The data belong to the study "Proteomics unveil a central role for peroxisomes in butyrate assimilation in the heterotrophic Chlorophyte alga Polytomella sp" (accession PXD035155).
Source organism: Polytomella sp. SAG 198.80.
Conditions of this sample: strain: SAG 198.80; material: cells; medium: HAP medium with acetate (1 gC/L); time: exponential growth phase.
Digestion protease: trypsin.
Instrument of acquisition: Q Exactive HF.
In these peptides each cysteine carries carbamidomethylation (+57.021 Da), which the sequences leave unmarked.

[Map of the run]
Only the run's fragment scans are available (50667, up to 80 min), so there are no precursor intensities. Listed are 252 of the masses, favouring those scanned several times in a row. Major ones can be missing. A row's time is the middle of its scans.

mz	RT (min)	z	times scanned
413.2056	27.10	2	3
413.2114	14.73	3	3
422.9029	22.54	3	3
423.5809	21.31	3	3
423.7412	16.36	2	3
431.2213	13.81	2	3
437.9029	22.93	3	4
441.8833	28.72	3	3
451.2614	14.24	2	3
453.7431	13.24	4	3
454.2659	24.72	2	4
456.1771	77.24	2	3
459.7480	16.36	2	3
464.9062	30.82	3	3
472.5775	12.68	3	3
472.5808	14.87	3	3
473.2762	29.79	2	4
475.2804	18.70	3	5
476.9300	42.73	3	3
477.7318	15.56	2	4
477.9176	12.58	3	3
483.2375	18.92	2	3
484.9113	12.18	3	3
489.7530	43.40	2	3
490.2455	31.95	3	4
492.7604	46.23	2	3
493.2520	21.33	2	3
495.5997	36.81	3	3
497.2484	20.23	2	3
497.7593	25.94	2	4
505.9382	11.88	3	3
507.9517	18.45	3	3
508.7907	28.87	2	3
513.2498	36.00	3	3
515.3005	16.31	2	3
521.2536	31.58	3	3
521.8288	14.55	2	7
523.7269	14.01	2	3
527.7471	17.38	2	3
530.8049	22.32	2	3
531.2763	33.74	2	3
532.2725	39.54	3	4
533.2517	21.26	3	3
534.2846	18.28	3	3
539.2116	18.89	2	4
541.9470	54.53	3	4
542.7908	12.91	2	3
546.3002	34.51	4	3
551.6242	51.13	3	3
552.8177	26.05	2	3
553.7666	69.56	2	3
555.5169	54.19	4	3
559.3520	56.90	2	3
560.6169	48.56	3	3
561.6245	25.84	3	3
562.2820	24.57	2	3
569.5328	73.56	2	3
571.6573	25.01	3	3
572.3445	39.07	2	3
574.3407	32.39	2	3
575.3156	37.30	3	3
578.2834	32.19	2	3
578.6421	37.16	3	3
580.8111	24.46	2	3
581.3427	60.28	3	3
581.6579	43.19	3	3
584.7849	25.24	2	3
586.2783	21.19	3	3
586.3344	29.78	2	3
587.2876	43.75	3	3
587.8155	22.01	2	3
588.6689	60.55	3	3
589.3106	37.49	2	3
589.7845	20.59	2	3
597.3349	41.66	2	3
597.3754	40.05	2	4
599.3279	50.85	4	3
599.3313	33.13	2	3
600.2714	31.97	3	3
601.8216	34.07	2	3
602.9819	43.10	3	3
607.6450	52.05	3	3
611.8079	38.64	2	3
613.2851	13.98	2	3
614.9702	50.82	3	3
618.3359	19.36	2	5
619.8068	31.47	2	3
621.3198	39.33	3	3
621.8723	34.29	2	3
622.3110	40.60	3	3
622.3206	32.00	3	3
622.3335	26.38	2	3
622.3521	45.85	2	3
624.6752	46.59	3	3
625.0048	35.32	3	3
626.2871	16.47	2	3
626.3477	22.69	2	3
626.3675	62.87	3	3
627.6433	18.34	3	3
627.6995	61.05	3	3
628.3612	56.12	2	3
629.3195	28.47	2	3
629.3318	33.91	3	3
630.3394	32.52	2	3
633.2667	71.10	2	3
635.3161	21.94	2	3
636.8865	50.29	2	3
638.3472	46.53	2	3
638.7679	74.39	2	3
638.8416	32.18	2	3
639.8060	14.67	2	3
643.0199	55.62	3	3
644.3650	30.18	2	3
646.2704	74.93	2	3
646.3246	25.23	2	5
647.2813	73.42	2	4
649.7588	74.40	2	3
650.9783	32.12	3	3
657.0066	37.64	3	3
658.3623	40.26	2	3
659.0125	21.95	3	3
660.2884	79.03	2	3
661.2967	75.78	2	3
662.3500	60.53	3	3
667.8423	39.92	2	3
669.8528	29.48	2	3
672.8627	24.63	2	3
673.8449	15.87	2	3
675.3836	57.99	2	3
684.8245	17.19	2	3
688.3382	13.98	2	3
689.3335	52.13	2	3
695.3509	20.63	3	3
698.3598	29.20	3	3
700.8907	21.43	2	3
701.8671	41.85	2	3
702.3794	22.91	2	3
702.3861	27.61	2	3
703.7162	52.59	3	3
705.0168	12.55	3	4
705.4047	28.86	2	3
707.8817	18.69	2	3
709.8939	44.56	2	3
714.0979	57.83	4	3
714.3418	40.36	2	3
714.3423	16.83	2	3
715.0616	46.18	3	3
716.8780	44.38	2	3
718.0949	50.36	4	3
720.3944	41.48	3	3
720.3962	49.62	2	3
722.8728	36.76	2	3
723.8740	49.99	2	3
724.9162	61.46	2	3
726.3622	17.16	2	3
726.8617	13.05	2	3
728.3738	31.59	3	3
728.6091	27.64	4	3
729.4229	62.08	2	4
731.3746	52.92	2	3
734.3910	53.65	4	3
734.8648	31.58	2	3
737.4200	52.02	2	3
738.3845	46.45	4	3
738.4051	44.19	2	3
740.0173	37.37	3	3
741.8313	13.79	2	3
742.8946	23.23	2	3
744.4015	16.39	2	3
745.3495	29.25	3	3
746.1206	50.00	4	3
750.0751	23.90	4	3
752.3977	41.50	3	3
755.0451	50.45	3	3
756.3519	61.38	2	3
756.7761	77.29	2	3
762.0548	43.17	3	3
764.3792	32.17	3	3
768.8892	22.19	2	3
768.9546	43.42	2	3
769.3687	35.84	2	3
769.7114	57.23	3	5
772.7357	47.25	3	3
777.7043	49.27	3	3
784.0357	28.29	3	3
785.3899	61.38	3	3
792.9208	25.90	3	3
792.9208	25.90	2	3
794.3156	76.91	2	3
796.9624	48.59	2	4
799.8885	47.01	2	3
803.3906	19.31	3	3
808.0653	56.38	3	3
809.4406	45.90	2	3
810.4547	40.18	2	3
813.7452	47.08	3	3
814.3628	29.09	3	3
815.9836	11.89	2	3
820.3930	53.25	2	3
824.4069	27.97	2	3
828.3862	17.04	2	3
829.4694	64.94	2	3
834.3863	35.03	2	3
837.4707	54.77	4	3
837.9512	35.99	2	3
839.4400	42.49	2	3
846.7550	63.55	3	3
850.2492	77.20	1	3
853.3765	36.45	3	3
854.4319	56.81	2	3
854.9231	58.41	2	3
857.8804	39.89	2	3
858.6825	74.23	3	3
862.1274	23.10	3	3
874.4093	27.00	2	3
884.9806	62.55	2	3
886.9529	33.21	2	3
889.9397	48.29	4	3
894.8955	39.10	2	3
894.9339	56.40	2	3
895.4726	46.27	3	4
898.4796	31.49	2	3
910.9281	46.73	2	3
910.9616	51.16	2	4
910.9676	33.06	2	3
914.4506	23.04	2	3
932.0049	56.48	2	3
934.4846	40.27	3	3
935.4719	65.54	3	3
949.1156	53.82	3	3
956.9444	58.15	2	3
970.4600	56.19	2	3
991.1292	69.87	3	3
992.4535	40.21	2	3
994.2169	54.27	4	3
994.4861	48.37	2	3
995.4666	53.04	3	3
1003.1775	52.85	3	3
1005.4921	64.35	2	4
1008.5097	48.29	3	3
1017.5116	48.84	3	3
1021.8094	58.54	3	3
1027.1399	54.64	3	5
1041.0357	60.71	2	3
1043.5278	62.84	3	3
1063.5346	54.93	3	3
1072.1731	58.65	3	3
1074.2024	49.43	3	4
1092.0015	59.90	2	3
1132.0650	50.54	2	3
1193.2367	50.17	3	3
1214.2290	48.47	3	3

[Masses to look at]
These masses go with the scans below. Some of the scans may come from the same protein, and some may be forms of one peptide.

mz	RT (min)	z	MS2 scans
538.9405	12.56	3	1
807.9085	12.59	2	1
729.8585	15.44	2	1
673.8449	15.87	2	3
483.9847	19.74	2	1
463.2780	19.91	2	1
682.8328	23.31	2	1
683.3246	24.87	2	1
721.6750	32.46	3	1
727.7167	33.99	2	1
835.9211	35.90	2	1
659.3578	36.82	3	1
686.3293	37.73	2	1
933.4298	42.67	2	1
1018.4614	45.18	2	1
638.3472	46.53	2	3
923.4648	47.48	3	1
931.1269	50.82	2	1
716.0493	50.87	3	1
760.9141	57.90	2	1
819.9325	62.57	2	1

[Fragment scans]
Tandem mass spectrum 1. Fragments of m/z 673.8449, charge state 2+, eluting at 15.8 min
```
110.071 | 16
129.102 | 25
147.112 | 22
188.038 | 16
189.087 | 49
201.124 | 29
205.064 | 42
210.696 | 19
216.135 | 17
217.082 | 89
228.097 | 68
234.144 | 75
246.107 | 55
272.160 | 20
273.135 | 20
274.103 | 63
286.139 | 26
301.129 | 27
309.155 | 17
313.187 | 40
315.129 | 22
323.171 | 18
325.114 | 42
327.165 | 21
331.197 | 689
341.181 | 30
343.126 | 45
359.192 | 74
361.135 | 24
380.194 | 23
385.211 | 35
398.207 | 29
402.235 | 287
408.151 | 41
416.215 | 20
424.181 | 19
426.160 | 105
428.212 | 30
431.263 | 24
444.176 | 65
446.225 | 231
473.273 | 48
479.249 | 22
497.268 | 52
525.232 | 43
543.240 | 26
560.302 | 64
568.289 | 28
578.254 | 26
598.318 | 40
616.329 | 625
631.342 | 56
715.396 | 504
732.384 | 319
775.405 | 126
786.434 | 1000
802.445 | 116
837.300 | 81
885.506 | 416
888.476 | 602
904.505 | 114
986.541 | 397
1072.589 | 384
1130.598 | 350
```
What each peak is: no assignments
Likeliest peptide: not identified

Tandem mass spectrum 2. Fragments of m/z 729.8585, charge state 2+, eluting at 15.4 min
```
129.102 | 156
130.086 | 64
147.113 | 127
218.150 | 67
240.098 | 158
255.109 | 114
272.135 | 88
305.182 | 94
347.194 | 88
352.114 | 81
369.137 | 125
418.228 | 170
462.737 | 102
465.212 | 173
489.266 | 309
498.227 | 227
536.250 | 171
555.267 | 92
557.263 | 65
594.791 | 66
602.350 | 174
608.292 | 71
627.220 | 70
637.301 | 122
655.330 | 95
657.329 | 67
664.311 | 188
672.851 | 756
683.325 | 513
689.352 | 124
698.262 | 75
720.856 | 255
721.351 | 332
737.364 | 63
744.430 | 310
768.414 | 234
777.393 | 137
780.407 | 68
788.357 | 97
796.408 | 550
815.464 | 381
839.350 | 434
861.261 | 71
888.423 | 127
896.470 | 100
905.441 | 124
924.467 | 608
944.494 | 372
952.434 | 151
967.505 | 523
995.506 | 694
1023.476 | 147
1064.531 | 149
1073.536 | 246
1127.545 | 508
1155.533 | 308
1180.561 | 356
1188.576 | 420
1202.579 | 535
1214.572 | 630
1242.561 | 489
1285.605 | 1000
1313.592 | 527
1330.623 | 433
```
What each peak is: 147.113 (y1) | 347.194 (y3) | 418.228 (y4) | 489.266 (y5) | 602.350 (y6) | 744.430 (y8) | 815.464 (y9) | 944.494 (y10) | 1073.536 (y11) | 1202.579 (y12) | 1330.623 (y13) | 129.102 (y1-H2O) | 130.086 (y1-NH3) | 240.098 (b2-NH3) | 369.137 (b3-NH3) | 627.220 (b5-NH3) | 698.262 (b6-NH3) | 839.350 (b8-H2O) | 952.434 (b9-H2O) | 1023.476 (b10-H2O) | 720.856 (precursor-H2O²⁺) | 721.351 (precursor-NH3²⁺)
Likeliest peptide: QQEEEAAAIAAAEK (confidence 0.99)
Protein: PCI domain-containing protein (PPAR00522_LOCUS13665, A0A7S0YIT4, Polytomella parva)

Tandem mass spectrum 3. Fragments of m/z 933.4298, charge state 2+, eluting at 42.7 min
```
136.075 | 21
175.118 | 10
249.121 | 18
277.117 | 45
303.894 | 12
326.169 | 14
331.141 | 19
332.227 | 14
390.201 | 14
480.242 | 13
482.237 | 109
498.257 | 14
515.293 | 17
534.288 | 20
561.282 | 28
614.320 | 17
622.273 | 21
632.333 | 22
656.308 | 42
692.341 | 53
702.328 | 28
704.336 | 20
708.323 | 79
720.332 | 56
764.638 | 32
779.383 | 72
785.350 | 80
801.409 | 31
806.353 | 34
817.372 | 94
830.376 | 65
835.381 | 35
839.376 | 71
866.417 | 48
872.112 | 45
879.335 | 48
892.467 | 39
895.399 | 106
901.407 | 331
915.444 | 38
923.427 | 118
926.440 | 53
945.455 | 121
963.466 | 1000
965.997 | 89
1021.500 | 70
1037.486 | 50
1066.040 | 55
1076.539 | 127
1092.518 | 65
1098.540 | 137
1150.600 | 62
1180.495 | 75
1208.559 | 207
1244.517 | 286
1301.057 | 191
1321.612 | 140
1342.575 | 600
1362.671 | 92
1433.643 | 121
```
What each peak is: 561.282 (y5) | 779.383 (y7) | 892.467 (y8) | 1021.500 (y9) | 1321.612 (y12)
Likeliest peptide: (-17.03)-QFASQDNAELFAGEVEK (confidence 0.90)
Protein: Exportin-1 C-terminal domain-containing protein (PPAR00522_LOCUS10699, A0A7S0UXQ6, Polytomella parva)

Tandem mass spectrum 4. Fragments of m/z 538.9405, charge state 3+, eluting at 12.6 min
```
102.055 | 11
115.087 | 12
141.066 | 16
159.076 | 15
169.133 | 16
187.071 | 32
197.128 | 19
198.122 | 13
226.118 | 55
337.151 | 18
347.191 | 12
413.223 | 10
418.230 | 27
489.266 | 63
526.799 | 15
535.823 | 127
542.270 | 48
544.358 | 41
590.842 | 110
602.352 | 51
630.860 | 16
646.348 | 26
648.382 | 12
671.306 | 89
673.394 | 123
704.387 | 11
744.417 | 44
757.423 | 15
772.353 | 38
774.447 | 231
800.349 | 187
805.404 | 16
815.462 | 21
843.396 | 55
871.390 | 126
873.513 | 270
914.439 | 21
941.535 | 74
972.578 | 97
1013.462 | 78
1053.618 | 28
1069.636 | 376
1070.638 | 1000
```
Compared with scan 2, the neutral mass is about 156.10 Da heavier. Shared peaks include that scan's y3, y4, y5, y6, y8 and y9.
What each peak is: 347.191 (y3) | 418.230 (y4) | 489.266 (y5) | 602.352 (y6) | 673.394 (y7) | 744.417 (y8) | 815.462 (y9) | 413.223 (b3) | 542.270 (b4) | 671.306 (b5) | 800.349 (b6) | 871.390 (b7) | 1013.462 (b9) | 772.353 (a6) | 843.396 (a7) | 102.055 (immonium E)
Likeliest peptide: RQQEEEAAAIAAAEK (confidence 0.99)
Protein: PCI domain-containing protein (PPAR00522_LOCUS13665, A0A7S0YIT4, Polytomella parva)

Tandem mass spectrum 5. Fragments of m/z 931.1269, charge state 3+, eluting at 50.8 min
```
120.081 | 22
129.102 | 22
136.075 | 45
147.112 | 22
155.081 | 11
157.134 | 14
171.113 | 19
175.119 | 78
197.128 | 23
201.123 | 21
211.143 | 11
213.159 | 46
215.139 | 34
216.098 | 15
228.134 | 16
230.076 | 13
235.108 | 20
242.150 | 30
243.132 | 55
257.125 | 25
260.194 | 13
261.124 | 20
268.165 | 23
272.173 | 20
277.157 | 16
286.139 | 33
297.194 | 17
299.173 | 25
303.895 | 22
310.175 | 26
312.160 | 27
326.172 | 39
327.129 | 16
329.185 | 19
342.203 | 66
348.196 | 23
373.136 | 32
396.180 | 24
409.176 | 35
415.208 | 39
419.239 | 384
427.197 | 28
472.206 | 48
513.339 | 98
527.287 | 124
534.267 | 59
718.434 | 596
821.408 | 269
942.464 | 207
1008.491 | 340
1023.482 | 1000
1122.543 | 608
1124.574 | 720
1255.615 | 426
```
What each peak is: 175.119 (y1) | 419.239 (y3) | 534.267 (y4) | 821.408 (y7) | 1023.482 (y9) | 1122.543 (y10) | 1124.574 (b11) | 171.113 (int AV) | 201.123 (int SL) | 215.139 (int LE-CO) | 243.132 (int LE) | 268.165 (int PAV) | 286.139 (int TSP) | 326.172 (int LDP) | 373.136 (int ADAD) | 120.081 (immonium F)
Likeliest peptide: LLESPETSPAVVADADAVSDSSLDPFR via the M+3 peak (confidence 0.90)
Protein: Protein HGH1 homolog (PPAR00522_LOCUS2168, A0A7S0YAH4, Polytomella parva)

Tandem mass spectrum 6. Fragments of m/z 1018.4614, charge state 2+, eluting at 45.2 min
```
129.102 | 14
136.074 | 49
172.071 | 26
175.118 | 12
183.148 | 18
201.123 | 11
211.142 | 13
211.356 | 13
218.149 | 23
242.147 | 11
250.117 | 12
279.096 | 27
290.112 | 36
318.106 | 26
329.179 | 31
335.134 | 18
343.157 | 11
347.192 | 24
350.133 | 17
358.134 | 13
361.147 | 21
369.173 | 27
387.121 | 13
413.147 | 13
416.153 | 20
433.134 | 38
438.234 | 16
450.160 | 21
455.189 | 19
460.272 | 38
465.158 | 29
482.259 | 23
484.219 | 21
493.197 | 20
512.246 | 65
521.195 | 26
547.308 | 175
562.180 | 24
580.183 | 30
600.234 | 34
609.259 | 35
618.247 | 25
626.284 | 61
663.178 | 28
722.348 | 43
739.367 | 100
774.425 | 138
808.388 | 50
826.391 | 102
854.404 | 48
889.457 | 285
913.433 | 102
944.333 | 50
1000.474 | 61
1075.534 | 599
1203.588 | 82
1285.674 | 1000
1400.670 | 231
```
What each peak is: 218.149 (y2) | 347.192 (y3) | 460.272 (y4) | 547.308 (y5) | 774.425 (y7) | 889.457 (y8) | 1075.534 (y9) | 1285.674 (y11) | 172.071 (b2) | 335.134 (b3) | 450.160 (b4) | 521.195 (b5) | 129.102 (y1-H2O) | 201.123 (y2-NH3) | 329.179 (y3-H2O) | 318.106 (b3-NH3) | 433.134 (b4-NH3) | 493.197 (a5) | 183.148 (int PI-CO) | 211.142 (int PI) | 279.096 (int YD) | 343.157 (int DNI) | 350.133 (int YDA) | 416.153 (int WDN) | 465.158 (int YDAD) | 512.246 (int DPIW) | 136.074 (immonium Y)
Likeliest peptide: GNYDADDPIWDNISLEAK (confidence 0.99)
Protein: Protein kinase domain-containing protein (PPAR00522_LOCUS12280, A0A7S0YHC5, Polytomella parva)

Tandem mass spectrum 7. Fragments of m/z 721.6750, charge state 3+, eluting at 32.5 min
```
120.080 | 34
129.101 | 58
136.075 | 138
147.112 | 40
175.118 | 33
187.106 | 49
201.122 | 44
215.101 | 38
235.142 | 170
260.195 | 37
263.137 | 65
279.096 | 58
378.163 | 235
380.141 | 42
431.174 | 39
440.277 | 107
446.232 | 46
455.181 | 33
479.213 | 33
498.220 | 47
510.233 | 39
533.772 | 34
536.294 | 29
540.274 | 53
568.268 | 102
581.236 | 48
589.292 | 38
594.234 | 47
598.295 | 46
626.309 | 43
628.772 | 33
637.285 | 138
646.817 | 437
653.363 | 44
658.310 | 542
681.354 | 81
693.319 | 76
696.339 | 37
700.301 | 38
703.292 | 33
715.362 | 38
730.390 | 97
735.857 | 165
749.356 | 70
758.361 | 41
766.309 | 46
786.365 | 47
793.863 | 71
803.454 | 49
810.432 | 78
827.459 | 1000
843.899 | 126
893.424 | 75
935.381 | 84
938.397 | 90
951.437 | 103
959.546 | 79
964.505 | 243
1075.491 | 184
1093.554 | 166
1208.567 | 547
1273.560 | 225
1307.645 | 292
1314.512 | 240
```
What each peak is: 147.112 (y1) | 260.195 (y2) | 730.390 (y7) | 827.459 (y8) | 964.505 (y9) | 1093.554 (y10) | 1208.567 (y11) | 1307.645 (y12) | 735.857 (y13²⁺) | 843.899 (y15²⁺) | 893.424 (y16²⁺) | 263.137 (b2) | 378.163 (b3) | 129.101 (y1-H2O) | 810.432 (y8-NH3) | 235.142 (a2) | 187.106 (int DV-CO) | 201.122 (int VT) | 215.101 (int DV) | 279.096 (int YD) | 380.141 (int TDY) | 431.174 (int DVTD) | 455.181 (int PGGEN) | 479.213 (int YDVT) | 568.268 (int PGGENI) | 136.075 (immonium Y)
Likeliest peptide: VYDVTDYVDEHPGGENILK (confidence 0.99)
Protein: Cytochrome b5 heme-binding domain-containing protein (PPAR00522_LOCUS14506, A0A7S0VCC7, Polytomella parva)

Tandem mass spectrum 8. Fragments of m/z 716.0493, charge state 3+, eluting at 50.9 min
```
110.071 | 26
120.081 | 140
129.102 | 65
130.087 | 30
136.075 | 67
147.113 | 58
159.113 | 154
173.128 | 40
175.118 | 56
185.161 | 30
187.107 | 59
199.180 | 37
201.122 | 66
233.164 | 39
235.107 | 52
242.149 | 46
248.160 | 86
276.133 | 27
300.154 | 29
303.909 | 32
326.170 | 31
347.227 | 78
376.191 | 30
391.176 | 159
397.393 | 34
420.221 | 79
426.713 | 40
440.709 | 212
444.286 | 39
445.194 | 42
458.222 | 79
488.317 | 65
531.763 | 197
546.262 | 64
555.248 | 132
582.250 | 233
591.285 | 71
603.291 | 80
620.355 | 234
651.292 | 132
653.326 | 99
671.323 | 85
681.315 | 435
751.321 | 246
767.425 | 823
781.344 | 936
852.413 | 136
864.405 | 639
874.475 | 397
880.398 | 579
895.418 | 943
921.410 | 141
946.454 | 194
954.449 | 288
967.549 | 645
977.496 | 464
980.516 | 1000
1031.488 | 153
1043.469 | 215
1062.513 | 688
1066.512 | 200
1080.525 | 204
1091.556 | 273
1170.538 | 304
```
What each peak is: 147.113 (y1) | 248.160 (y2) | 347.227 (y3) | 620.355 (y6) | 767.425 (y7) | 967.549 (y9) | 874.475 (y16²⁺) | 980.516 (y18²⁺) | 187.107 (b2) | 1066.512 (b10) | 129.102 (y1-H2O) | 130.087 (y1-NH3) | 159.113 (a2) | 326.170 (int PEV) | 555.248 (int PDARD) | 120.081 (immonium F)
Likeliest peptide: SVPDARDPEVLSLFSSVVTK (confidence 0.90)
Protein: Exportin-1 C-terminal domain-containing protein (PPAR00522_LOCUS10699, A0A7S0UXQ6, Polytomella parva)

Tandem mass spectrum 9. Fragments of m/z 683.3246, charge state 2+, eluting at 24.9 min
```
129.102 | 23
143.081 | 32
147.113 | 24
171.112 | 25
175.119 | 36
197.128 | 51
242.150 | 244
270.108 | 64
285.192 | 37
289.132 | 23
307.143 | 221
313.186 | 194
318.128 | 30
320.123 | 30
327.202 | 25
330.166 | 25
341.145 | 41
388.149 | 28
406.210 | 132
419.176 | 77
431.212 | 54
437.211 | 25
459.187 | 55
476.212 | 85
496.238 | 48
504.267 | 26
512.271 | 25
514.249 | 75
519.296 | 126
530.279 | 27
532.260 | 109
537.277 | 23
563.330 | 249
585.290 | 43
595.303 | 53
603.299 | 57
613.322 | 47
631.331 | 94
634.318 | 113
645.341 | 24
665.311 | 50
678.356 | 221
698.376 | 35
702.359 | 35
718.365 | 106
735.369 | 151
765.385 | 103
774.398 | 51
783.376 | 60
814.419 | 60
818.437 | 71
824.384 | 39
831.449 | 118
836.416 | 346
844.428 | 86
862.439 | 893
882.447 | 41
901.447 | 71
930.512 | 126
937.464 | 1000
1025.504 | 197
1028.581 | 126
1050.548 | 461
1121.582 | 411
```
What each peak is: 175.119 (y1) | 563.330 (y5) | 678.356 (y6) | 765.385 (y7) | 862.439 (y8) | 1025.504 (y9) | 270.108 (b3) | 341.145 (b4) | 844.428 (y8-H2O)
Likeliest peptide: GPDAYPSN(+0.98)GAFLR (confidence 0.99)
Protein: Exportin-1 C-terminal domain-containing protein (PPAR00522_LOCUS10699, A0A7S0UXQ6, Polytomella parva)

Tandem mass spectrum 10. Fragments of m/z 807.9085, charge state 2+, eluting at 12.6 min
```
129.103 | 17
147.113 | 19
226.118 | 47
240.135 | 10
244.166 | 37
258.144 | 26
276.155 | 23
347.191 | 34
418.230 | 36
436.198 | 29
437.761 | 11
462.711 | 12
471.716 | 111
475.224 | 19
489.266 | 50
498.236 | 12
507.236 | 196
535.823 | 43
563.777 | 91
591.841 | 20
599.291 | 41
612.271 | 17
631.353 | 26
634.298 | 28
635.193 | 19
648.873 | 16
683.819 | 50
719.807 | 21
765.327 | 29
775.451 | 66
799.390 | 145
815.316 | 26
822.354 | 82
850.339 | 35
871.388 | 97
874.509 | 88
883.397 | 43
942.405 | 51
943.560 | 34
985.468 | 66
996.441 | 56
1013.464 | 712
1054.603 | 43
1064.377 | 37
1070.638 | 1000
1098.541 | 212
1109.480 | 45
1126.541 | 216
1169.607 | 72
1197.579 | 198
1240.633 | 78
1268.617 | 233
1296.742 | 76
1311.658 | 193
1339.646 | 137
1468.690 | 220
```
Same neutral mass as scan 4, in a different charge state and at about the same time. The peaks in common include that scan's b7, b9, y3, y4 and y5.
What each peak is: 147.113 (y1) | 276.155 (y2) | 347.191 (y3) | 418.230 (y4) | 489.266 (y5) | 871.388 (b7) | 436.198 (b7²⁺) | 471.716 (b8²⁺) | 1013.464 (b9) | 507.236 (b9²⁺) | 1126.541 (b10) | 563.777 (b10²⁺) | 1197.579 (b11) | 599.291 (b11²⁺) | 1268.617 (b12) | 1339.646 (b13) | 1468.690 (b14) | 129.103 (y1-H2O) | 258.144 (y2-H2O) | 462.711 (b8-H2O²⁺) | 996.441 (b9-NH3) | 498.236 (b9-H2O²⁺) | 985.468 (a9) | 1311.658 (a13) | 799.390 (precursor-NH3²⁺)
Likeliest peptide: RQQEEEAAAIAAAEK (confidence 0.99)
Protein: PCI domain-containing protein (PPAR00522_LOCUS13665, A0A7S0YIT4, Polytomella parva)

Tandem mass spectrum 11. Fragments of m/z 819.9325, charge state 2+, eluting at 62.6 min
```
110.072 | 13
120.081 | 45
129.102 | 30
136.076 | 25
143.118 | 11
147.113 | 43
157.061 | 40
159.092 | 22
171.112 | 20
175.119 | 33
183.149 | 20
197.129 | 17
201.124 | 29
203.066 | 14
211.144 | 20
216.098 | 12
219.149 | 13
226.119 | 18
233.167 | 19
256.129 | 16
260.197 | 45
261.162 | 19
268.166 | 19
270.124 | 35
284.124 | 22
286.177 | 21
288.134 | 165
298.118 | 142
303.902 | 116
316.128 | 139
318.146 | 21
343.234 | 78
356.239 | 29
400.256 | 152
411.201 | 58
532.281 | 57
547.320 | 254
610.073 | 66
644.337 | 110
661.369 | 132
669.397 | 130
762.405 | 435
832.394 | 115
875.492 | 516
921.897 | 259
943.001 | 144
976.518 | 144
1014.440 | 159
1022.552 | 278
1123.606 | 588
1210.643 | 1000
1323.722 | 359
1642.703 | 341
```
What each peak is: 147.113 (y1) | 343.234 (y3) | 400.256 (y4) | 547.320 (y5) | 661.369 (y6) | 762.405 (y7) | 875.492 (y8) | 1022.552 (y9) | 1123.606 (y10) | 1210.643 (y11) | 1323.722 (y12) | 316.128 (b2) | 129.102 (y1-H2O) | 644.337 (y6-NH3) | 298.118 (b2-H2O) | 411.201 (b3-H2O) | 288.134 (a2) | 197.129 (int PV) | 201.124 (int LS) | 216.098 (int TN) | 120.081 (immonium F) | 159.092 (immonium W)
Likeliest peptide: EWLSTFLTNFGPVK (confidence 0.99)
Protein: acetyl-CoA carboxytransferase (PPAR00522_LOCUS15319, A0A7S0YKQ0, Polytomella parva)

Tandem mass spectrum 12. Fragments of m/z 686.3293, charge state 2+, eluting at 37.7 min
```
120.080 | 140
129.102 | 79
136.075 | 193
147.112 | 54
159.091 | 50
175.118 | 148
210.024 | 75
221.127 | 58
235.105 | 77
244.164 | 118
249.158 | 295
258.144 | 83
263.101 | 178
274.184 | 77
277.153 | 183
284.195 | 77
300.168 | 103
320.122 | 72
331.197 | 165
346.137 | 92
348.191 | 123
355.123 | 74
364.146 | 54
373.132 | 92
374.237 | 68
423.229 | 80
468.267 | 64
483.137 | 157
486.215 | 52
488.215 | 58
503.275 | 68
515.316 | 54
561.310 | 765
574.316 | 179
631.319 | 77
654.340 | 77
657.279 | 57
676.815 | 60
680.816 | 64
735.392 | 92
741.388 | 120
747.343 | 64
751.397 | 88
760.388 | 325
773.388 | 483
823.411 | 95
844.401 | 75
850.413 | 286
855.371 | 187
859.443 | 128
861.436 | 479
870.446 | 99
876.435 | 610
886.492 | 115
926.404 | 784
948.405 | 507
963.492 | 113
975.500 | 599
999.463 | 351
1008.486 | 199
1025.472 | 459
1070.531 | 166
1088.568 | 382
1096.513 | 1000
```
What each peak is: 147.112 (y1) | 374.237 (y3) | 503.275 (y4) | 574.316 (y5) | 760.388 (y6) | 861.436 (y7) | 263.101 (b2) | 364.146 (b3) | 129.102 (y1-H2O) | 258.144 (y2-NH3) | 844.401 (y7-NH3) | 346.137 (b3-H2O) | 235.105 (a2) | 120.080 (immonium F) | 159.091 (immonium W)
Likeliest peptide: FDTFTWAEVQK (confidence 0.90)
Protein: Cytochrome b5 heme-binding domain-containing protein (PPAR00522_LOCUS14506, A0A7S0VCC7, Polytomella parva)

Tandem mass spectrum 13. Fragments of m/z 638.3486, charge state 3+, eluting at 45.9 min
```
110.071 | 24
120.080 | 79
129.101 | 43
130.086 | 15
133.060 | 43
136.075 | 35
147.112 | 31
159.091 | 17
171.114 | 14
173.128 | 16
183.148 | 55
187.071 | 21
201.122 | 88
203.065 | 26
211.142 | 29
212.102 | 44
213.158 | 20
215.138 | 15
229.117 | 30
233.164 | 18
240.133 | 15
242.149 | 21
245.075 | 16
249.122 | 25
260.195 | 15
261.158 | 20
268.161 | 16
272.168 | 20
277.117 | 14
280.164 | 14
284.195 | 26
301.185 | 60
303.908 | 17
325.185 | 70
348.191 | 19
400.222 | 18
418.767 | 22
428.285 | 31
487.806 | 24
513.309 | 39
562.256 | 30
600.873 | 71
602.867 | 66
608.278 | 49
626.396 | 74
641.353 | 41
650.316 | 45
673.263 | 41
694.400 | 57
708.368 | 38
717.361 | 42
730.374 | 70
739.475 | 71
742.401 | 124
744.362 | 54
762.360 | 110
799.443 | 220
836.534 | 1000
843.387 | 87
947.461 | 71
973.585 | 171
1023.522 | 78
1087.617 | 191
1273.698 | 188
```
What each peak is: 272.168 (y2) | 400.222 (y3) | 513.309 (y4) | 626.396 (y5) | 739.475 (y6) | 836.534 (y7) | 418.767 (y7²⁺) | 973.585 (y8) | 1087.617 (y9) | 1273.698 (y10) | 799.443 (y13²⁺) | 203.065 (b2) | 742.401 (y12-NH3²⁺) | 183.148 (int LP-CO) | 201.122 (int DL-CO) | 211.142 (int LP) | 212.102 (int PN) | 229.117 (int DL) | 242.149 (int LQ) | 325.185 (int LPN) | 762.360 (int PNLWNH) | 110.071 (immonium H) | 159.091 (immonium W)
Likeliest peptide: SDLPNLWNHPILLQPR (confidence 0.99)
Protein: TBCC domain-containing protein 1 (PPAR00522_LOCUS14592, A0A7S0V4B7, Polytomella parva)

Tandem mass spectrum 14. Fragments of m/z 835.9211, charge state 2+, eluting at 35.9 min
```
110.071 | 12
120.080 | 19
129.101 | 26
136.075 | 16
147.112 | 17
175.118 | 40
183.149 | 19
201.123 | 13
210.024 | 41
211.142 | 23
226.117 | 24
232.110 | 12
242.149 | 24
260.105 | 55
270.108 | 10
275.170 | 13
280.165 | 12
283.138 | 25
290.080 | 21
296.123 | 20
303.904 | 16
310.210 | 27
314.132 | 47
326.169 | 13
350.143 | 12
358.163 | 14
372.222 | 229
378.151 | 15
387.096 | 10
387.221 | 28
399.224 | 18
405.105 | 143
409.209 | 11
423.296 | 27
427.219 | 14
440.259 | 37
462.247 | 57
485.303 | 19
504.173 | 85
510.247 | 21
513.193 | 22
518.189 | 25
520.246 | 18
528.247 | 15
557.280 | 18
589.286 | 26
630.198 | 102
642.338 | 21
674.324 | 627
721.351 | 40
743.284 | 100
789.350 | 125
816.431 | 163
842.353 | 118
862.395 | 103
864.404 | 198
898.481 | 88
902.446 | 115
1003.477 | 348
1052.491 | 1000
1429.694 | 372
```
What each peak is: 175.118 (y1) | 462.247 (y4) | 674.324 (y6) | 789.350 (y7) | 1003.477 (y9) | 1429.694 (y13) | 242.149 (b2) | 296.123 (int PDT-H2O) | 314.132 (int PDT) | 326.169 (int LDP) | 427.219 (int PDTI)
Likeliest peptide: LQPDTITLDPDMVGR (confidence 0.99)
Protein: BING4 C-terminal domain-containing protein (PPAR00522_LOCUS14562, A0A7S0V4M6, Polytomella parva)

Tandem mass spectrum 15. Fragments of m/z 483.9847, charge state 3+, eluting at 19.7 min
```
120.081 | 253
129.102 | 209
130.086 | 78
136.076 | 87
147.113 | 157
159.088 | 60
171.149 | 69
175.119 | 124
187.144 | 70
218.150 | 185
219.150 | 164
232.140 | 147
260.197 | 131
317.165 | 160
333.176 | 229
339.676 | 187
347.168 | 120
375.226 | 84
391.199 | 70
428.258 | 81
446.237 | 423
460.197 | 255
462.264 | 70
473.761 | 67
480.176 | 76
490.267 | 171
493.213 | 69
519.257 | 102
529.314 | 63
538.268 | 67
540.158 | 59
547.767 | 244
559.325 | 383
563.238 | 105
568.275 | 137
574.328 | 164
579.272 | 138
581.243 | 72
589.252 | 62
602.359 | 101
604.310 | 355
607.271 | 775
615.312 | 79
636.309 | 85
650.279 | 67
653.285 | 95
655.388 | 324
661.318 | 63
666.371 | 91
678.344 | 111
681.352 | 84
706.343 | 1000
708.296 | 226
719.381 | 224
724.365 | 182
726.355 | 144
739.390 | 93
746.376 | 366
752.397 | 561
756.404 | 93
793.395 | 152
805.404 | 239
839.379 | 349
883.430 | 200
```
What each peak is: no assignments
Likeliest peptide: no reliable match

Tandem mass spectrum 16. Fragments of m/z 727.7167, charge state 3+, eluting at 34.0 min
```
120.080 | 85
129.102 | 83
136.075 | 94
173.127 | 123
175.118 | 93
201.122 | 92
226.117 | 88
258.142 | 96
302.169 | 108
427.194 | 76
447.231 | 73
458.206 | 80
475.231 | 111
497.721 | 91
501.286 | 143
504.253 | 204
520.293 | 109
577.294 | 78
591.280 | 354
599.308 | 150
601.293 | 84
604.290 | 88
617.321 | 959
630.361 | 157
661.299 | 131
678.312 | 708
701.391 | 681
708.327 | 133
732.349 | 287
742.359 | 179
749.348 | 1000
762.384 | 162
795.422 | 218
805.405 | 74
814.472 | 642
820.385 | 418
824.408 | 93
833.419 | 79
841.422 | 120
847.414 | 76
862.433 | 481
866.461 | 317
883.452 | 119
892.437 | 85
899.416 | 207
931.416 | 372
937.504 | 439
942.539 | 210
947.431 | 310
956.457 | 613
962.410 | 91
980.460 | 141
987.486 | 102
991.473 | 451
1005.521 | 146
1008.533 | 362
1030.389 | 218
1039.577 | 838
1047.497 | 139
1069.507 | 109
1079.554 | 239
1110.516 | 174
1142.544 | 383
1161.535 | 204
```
What each peak is: 175.118 (y1) | 630.361 (y5) | 701.391 (y6) | 814.472 (y7) | 942.539 (y8) | 1039.577 (y9) | 520.293 (y9²⁺) | 742.359 (b7) | 841.422 (b8) | 956.457 (b9) | 1142.544 (b11) | 824.408 (b8-NH3)
Likeliest peptide: KIAEENGVDVSPQIAELVNR (confidence 0.90)
Protein: acetyl-CoA carboxytransferase (PPAR00522_LOCUS15319, A0A7S0YKQ0, Polytomella parva)

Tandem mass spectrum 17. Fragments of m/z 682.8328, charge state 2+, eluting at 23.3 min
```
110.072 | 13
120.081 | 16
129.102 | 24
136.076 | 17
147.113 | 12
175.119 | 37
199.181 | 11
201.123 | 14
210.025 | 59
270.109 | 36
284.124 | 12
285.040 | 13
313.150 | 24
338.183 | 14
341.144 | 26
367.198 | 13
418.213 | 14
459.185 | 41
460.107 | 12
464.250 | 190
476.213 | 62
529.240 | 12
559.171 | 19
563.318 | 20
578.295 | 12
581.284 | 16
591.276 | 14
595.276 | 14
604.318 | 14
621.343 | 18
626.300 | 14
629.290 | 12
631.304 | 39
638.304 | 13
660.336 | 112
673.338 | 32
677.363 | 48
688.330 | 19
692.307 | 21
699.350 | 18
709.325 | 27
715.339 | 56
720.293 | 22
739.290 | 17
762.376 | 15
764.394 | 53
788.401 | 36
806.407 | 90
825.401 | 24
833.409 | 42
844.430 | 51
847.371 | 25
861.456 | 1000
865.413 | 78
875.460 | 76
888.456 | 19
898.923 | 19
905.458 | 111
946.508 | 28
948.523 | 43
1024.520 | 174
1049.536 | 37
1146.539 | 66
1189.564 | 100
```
Compared with scan 9, this peptide measures about 0.98 Da lighter. Recurring here: that scan's b3, b4 and y1. Shifted by that mass: that scan's y6 to 677.363, y7 to 764.394, y8 to 861.456, y9 to 1024.520.
What each peak is: 175.119 (y1) | 677.363 (y6) | 764.394 (y7) | 861.456 (y8) | 1024.520 (y9) | 270.109 (b3) | 341.144 (b4) | 660.336 (y6-NH3) | 844.430 (y8-NH3) | 313.150 (a4) | 284.124 (int PDA) | 120.081 (immonium F) | 136.076 (immonium Y)
Likeliest peptide: GPDAYPSNGAFLR (confidence 0.99)
Protein: Exportin-1 C-terminal domain-containing protein (PPAR00522_LOCUS10699, A0A7S0UXQ6, Polytomella parva)

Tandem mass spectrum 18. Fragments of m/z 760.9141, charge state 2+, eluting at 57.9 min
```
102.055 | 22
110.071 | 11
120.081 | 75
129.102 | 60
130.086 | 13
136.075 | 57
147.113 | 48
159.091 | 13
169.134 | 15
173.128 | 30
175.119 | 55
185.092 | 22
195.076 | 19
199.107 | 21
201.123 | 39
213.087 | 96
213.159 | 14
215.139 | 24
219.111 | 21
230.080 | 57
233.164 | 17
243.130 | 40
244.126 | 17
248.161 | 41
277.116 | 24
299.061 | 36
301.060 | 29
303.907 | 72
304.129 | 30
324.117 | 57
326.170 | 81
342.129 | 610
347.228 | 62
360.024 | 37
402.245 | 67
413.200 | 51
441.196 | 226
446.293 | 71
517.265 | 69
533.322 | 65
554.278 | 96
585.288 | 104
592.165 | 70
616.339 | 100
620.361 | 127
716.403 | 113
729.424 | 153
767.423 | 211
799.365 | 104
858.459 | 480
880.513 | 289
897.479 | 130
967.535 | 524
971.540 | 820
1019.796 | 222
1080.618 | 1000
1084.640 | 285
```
Compared with scan 8, the neutral mass is about 625.31 Da lighter. Shared peaks include scan 8's y1, y2, y3, y6, y7 and y9. Shifted by that mass: that scan's b10 to 441.196 (b4 here).
What each peak is: 147.113 (y1) | 248.161 (y2) | 347.228 (y3) | 446.293 (y4) | 533.322 (y5) | 620.361 (y6) | 767.423 (y7) | 880.513 (y8) | 967.535 (y9) | 1080.618 (y10) | 213.087 (b2) | 342.129 (b3) | 441.196 (b4) | 554.278 (b5) | 129.102 (y1-H2O) | 130.086 (y1-NH3) | 195.076 (b2-H2O) | 324.117 (b3-H2O) | 185.092 (a2) | 413.200 (a4) | 173.128 (int LS-CO) | 201.123 (int LS) | 213.159 (int VL) | 326.170 (int PEV) | 102.055 (immonium E) | 120.081 (immonium F)
Likeliest peptide: DPEVLSLFSSVVTK (confidence 0.99)
Protein: Exportin-1 C-terminal domain-containing protein (PPAR00522_LOCUS10699, A0A7S0UXQ6, Polytomella parva)

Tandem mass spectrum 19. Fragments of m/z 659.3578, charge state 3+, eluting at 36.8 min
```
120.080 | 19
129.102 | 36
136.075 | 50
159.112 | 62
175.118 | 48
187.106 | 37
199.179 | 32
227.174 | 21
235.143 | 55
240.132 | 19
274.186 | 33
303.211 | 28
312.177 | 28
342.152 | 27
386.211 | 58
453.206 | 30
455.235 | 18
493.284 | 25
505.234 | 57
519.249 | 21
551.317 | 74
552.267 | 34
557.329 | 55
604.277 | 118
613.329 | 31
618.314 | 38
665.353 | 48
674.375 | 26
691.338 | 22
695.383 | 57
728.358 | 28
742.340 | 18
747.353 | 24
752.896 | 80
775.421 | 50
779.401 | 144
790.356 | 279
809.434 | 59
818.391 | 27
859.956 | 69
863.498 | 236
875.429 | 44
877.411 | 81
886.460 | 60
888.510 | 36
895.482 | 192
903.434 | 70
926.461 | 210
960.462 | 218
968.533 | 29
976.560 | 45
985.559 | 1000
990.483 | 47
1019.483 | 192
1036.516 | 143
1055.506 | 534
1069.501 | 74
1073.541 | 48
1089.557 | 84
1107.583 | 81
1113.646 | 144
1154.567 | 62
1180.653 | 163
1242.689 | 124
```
What each peak is: 175.118 (y1) | 303.211 (y2) | 674.375 (y5) | 775.421 (y6) | 888.510 (y7) | 985.559 (y8) | 493.284 (y8²⁺) | 1113.646 (y9) | 557.329 (y9²⁺) | 1242.689 (y10) | 695.383 (y11²⁺) | 752.896 (y12²⁺) | 809.434 (y13²⁺) | 859.956 (y14²⁺) | 895.482 (y15²⁺) | 187.106 (b2) | 968.533 (y8-NH3) | 613.329 (y10-NH3²⁺) | 886.460 (y15-H2O²⁺) | 240.132 (b3-H2O) | 159.112 (a2) | 120.080 (immonium F)
Likeliest peptide: SVATLDFEKPLTELEKR (confidence 0.99)
Protein: acetyl-CoA carboxytransferase (PPAR00522_LOCUS15319, A0A7S0YKQ0, Polytomella parva)
Probable co-eluting peptide: IIVLWTANTER [z=2] - 227.174 (b2) | 519.249 (y4) | 877.411 (y7) | 990.483 (y8) | 1089.557 (y9)

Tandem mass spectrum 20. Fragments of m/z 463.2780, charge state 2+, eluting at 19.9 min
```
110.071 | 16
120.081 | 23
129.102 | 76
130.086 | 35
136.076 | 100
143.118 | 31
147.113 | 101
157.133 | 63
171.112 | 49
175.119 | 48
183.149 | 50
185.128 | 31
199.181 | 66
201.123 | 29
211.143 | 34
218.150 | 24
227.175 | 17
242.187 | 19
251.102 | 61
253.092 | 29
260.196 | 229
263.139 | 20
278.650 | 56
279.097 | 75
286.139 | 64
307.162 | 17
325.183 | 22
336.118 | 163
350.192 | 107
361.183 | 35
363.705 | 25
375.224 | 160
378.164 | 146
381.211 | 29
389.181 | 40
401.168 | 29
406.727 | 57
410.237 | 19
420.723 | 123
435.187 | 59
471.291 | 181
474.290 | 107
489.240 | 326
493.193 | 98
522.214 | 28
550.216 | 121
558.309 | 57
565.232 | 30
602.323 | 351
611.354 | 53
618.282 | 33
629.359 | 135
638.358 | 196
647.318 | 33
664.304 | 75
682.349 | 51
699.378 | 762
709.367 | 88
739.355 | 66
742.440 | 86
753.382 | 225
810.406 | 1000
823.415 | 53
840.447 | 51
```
What each peak is: 175.119 (y1) | 361.183 (y3) | 489.240 (y4) | 602.323 (y5) | 699.378 (y6) | 350.192 (y6²⁺) | 227.175 (b2) | 682.349 (y6-NH3) | 199.181 (a2) | 410.237 (int PLQA)
Likeliest peptide: LLPLQADR (confidence 0.95)
Protein: PCI domain-containing protein (PPAR00522_LOCUS13665, A0A7S0YIT4, Polytomella parva)

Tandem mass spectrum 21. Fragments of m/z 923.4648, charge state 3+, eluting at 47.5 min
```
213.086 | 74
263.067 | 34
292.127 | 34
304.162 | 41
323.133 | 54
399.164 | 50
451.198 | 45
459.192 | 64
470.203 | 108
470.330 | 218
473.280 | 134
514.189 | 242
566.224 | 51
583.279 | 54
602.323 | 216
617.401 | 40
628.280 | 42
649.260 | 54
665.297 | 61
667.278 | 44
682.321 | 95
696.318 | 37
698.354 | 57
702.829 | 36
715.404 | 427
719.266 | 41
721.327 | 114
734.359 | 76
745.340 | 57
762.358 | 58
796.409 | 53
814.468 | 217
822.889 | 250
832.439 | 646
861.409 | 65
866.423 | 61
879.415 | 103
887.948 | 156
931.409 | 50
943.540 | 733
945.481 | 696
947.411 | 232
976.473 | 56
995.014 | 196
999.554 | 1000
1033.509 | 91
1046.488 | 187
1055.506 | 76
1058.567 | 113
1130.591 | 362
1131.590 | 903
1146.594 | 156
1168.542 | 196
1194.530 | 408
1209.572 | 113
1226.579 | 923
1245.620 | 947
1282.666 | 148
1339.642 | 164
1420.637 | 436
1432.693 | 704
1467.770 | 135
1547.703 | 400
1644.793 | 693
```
What each peak is: 470.330 (y4) | 617.401 (y5) | 943.540 (y9) | 1058.567 (y10) | 1282.666 (y12) | 1467.770 (y15) | 832.439 (y17²⁺) | 945.481 (y19²⁺) | 995.014 (y20²⁺) | 304.162 (b3) | 451.198 (b4) | 566.224 (b5) | 667.278 (b6) | 879.415 (b8) | 976.473 (b9) | 887.948 (y18-H2O²⁺) | 649.260 (b6-H2O) | 762.358 (b7-H2O) | 861.409 (b8-H2O)
Likeliest peptide: FGVM(+15.99)DTIVPEPVGGAHSDPASAFPLIK (confidence 0.99)
Protein: acetyl-CoA carboxytransferase (PPAR00522_LOCUS15319, A0A7S0YKQ0, Polytomella parva)
Probable co-eluting peptide: VTPDWDMGQVLEGQLR [z=2] - 473.280 (y4) | 602.323 (y5) | 715.404 (y6) | 814.468 (y7) | 999.554 (y9) | 1130.591 (y10) | 1245.620 (y11)

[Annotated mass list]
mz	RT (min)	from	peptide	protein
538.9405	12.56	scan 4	RQQEEEAAAIAAAEK	PCI domain-containing protein (A0A7S0YIT4)
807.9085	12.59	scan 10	RQQEEEAAAIAAAEK	PCI domain-containing protein (A0A7S0YIT4)
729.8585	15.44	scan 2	QQEEEAAAIAAAEK	PCI domain-containing protein (A0A7S0YIT4)
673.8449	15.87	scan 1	unlabelled	-
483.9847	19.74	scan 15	unlabelled	-
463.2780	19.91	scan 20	LLPLQADR	PCI domain-containing protein (A0A7S0YIT4)
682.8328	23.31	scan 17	GPDAYPSNGAFLR	Exportin-1 C-terminal domain-containing protein (A0A7S0UXQ6)
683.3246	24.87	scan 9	GPDAYPSN(+0.98)GAFLR	Exportin-1 C-terminal domain-containing protein (A0A7S0UXQ6)
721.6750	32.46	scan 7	VYDVTDYVDEHPGGENILK	Cytochrome b5 heme-binding domain-containing protein (A0A7S0VCC7)
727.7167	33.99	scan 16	KIAEENGVDVSPQIAELVNR	acetyl-CoA carboxytransferase (A0A7S0YKQ0)
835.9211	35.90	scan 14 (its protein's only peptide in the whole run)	LQPDTITLDPDMVGR	BING4 C-terminal domain-containing protein (A0A7S0V4M6) (rests on one peptide)
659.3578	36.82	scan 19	SVATLDFEKPLTELEKR	acetyl-CoA carboxytransferase (A0A7S0YKQ0)
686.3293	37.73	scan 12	FDTFTWAEVQK	Cytochrome b5 heme-binding domain-containing protein (A0A7S0VCC7)
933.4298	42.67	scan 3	(-17.03)-QFASQDNAELFAGEVEK	Exportin-1 C-terminal domain-containing protein (A0A7S0UXQ6)
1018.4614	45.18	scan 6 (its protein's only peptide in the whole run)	GNYDADDPIWDNISLEAK	Protein kinase domain-containing protein (A0A7S0YHC5) (rests on one peptide)
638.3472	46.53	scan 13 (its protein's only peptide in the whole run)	SDLPNLWNHPILLQPR	TBCC domain-containing protein 1 (A0A7S0V4B7) (rests on one peptide)
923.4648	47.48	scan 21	FGVM(+15.99)DTIVPEPVGGAHSDPASAFPLIK	acetyl-CoA carboxytransferase (A0A7S0YKQ0)
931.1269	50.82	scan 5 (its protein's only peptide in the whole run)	LLESPETSPAVVADADAVSDSSLDPFR via the M+3 peak	Protein HGH1 homolog (A0A7S0YAH4) (rests on one peptide)
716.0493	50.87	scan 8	SVPDARDPEVLSLFSSVVTK	Exportin-1 C-terminal domain-containing protein (A0A7S0UXQ6)
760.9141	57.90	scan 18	DPEVLSLFSSVVTK	Exportin-1 C-terminal domain-containing protein (A0A7S0UXQ6)
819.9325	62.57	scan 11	EWLSTFLTNFGPVK	acetyl-CoA carboxytransferase (A0A7S0YKQ0)

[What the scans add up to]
- Scans 2, 4, 10 and 20: 3 peptides of PCI domain-containing protein (PPAR00522_LOCUS13665, A0A7S0YIT4, Polytomella parva). These scans cover residues 781-788 and 880-894 of its 993 residues.
- Scans 3, 8, 9, 17 and 18: 4 peptides of Exportin-1 C-terminal domain-containing protein (PPAR00522_LOCUS10699, A0A7S0UXQ6, Polytomella parva). These scans cover residues 155-174, 332-344 and 392-408 of its 438 residues.
- Scans 7 and 12: 2 peptides of Cytochrome b5 heme-binding domain-containing protein (PPAR00522_LOCUS14506, A0A7S0VCC7, Polytomella parva). These scans cover residues 48-58 and 79-97 of its 135 residues.
- Scans 11, 16, 19 and 21: 4 peptides of acetyl-CoA carboxytransferase (PPAR00522_LOCUS15319, A0A7S0YKQ0, Polytomella parva). These scans cover residues 64-77, 82-98, 104-123 and 338-364 of its 410 residues.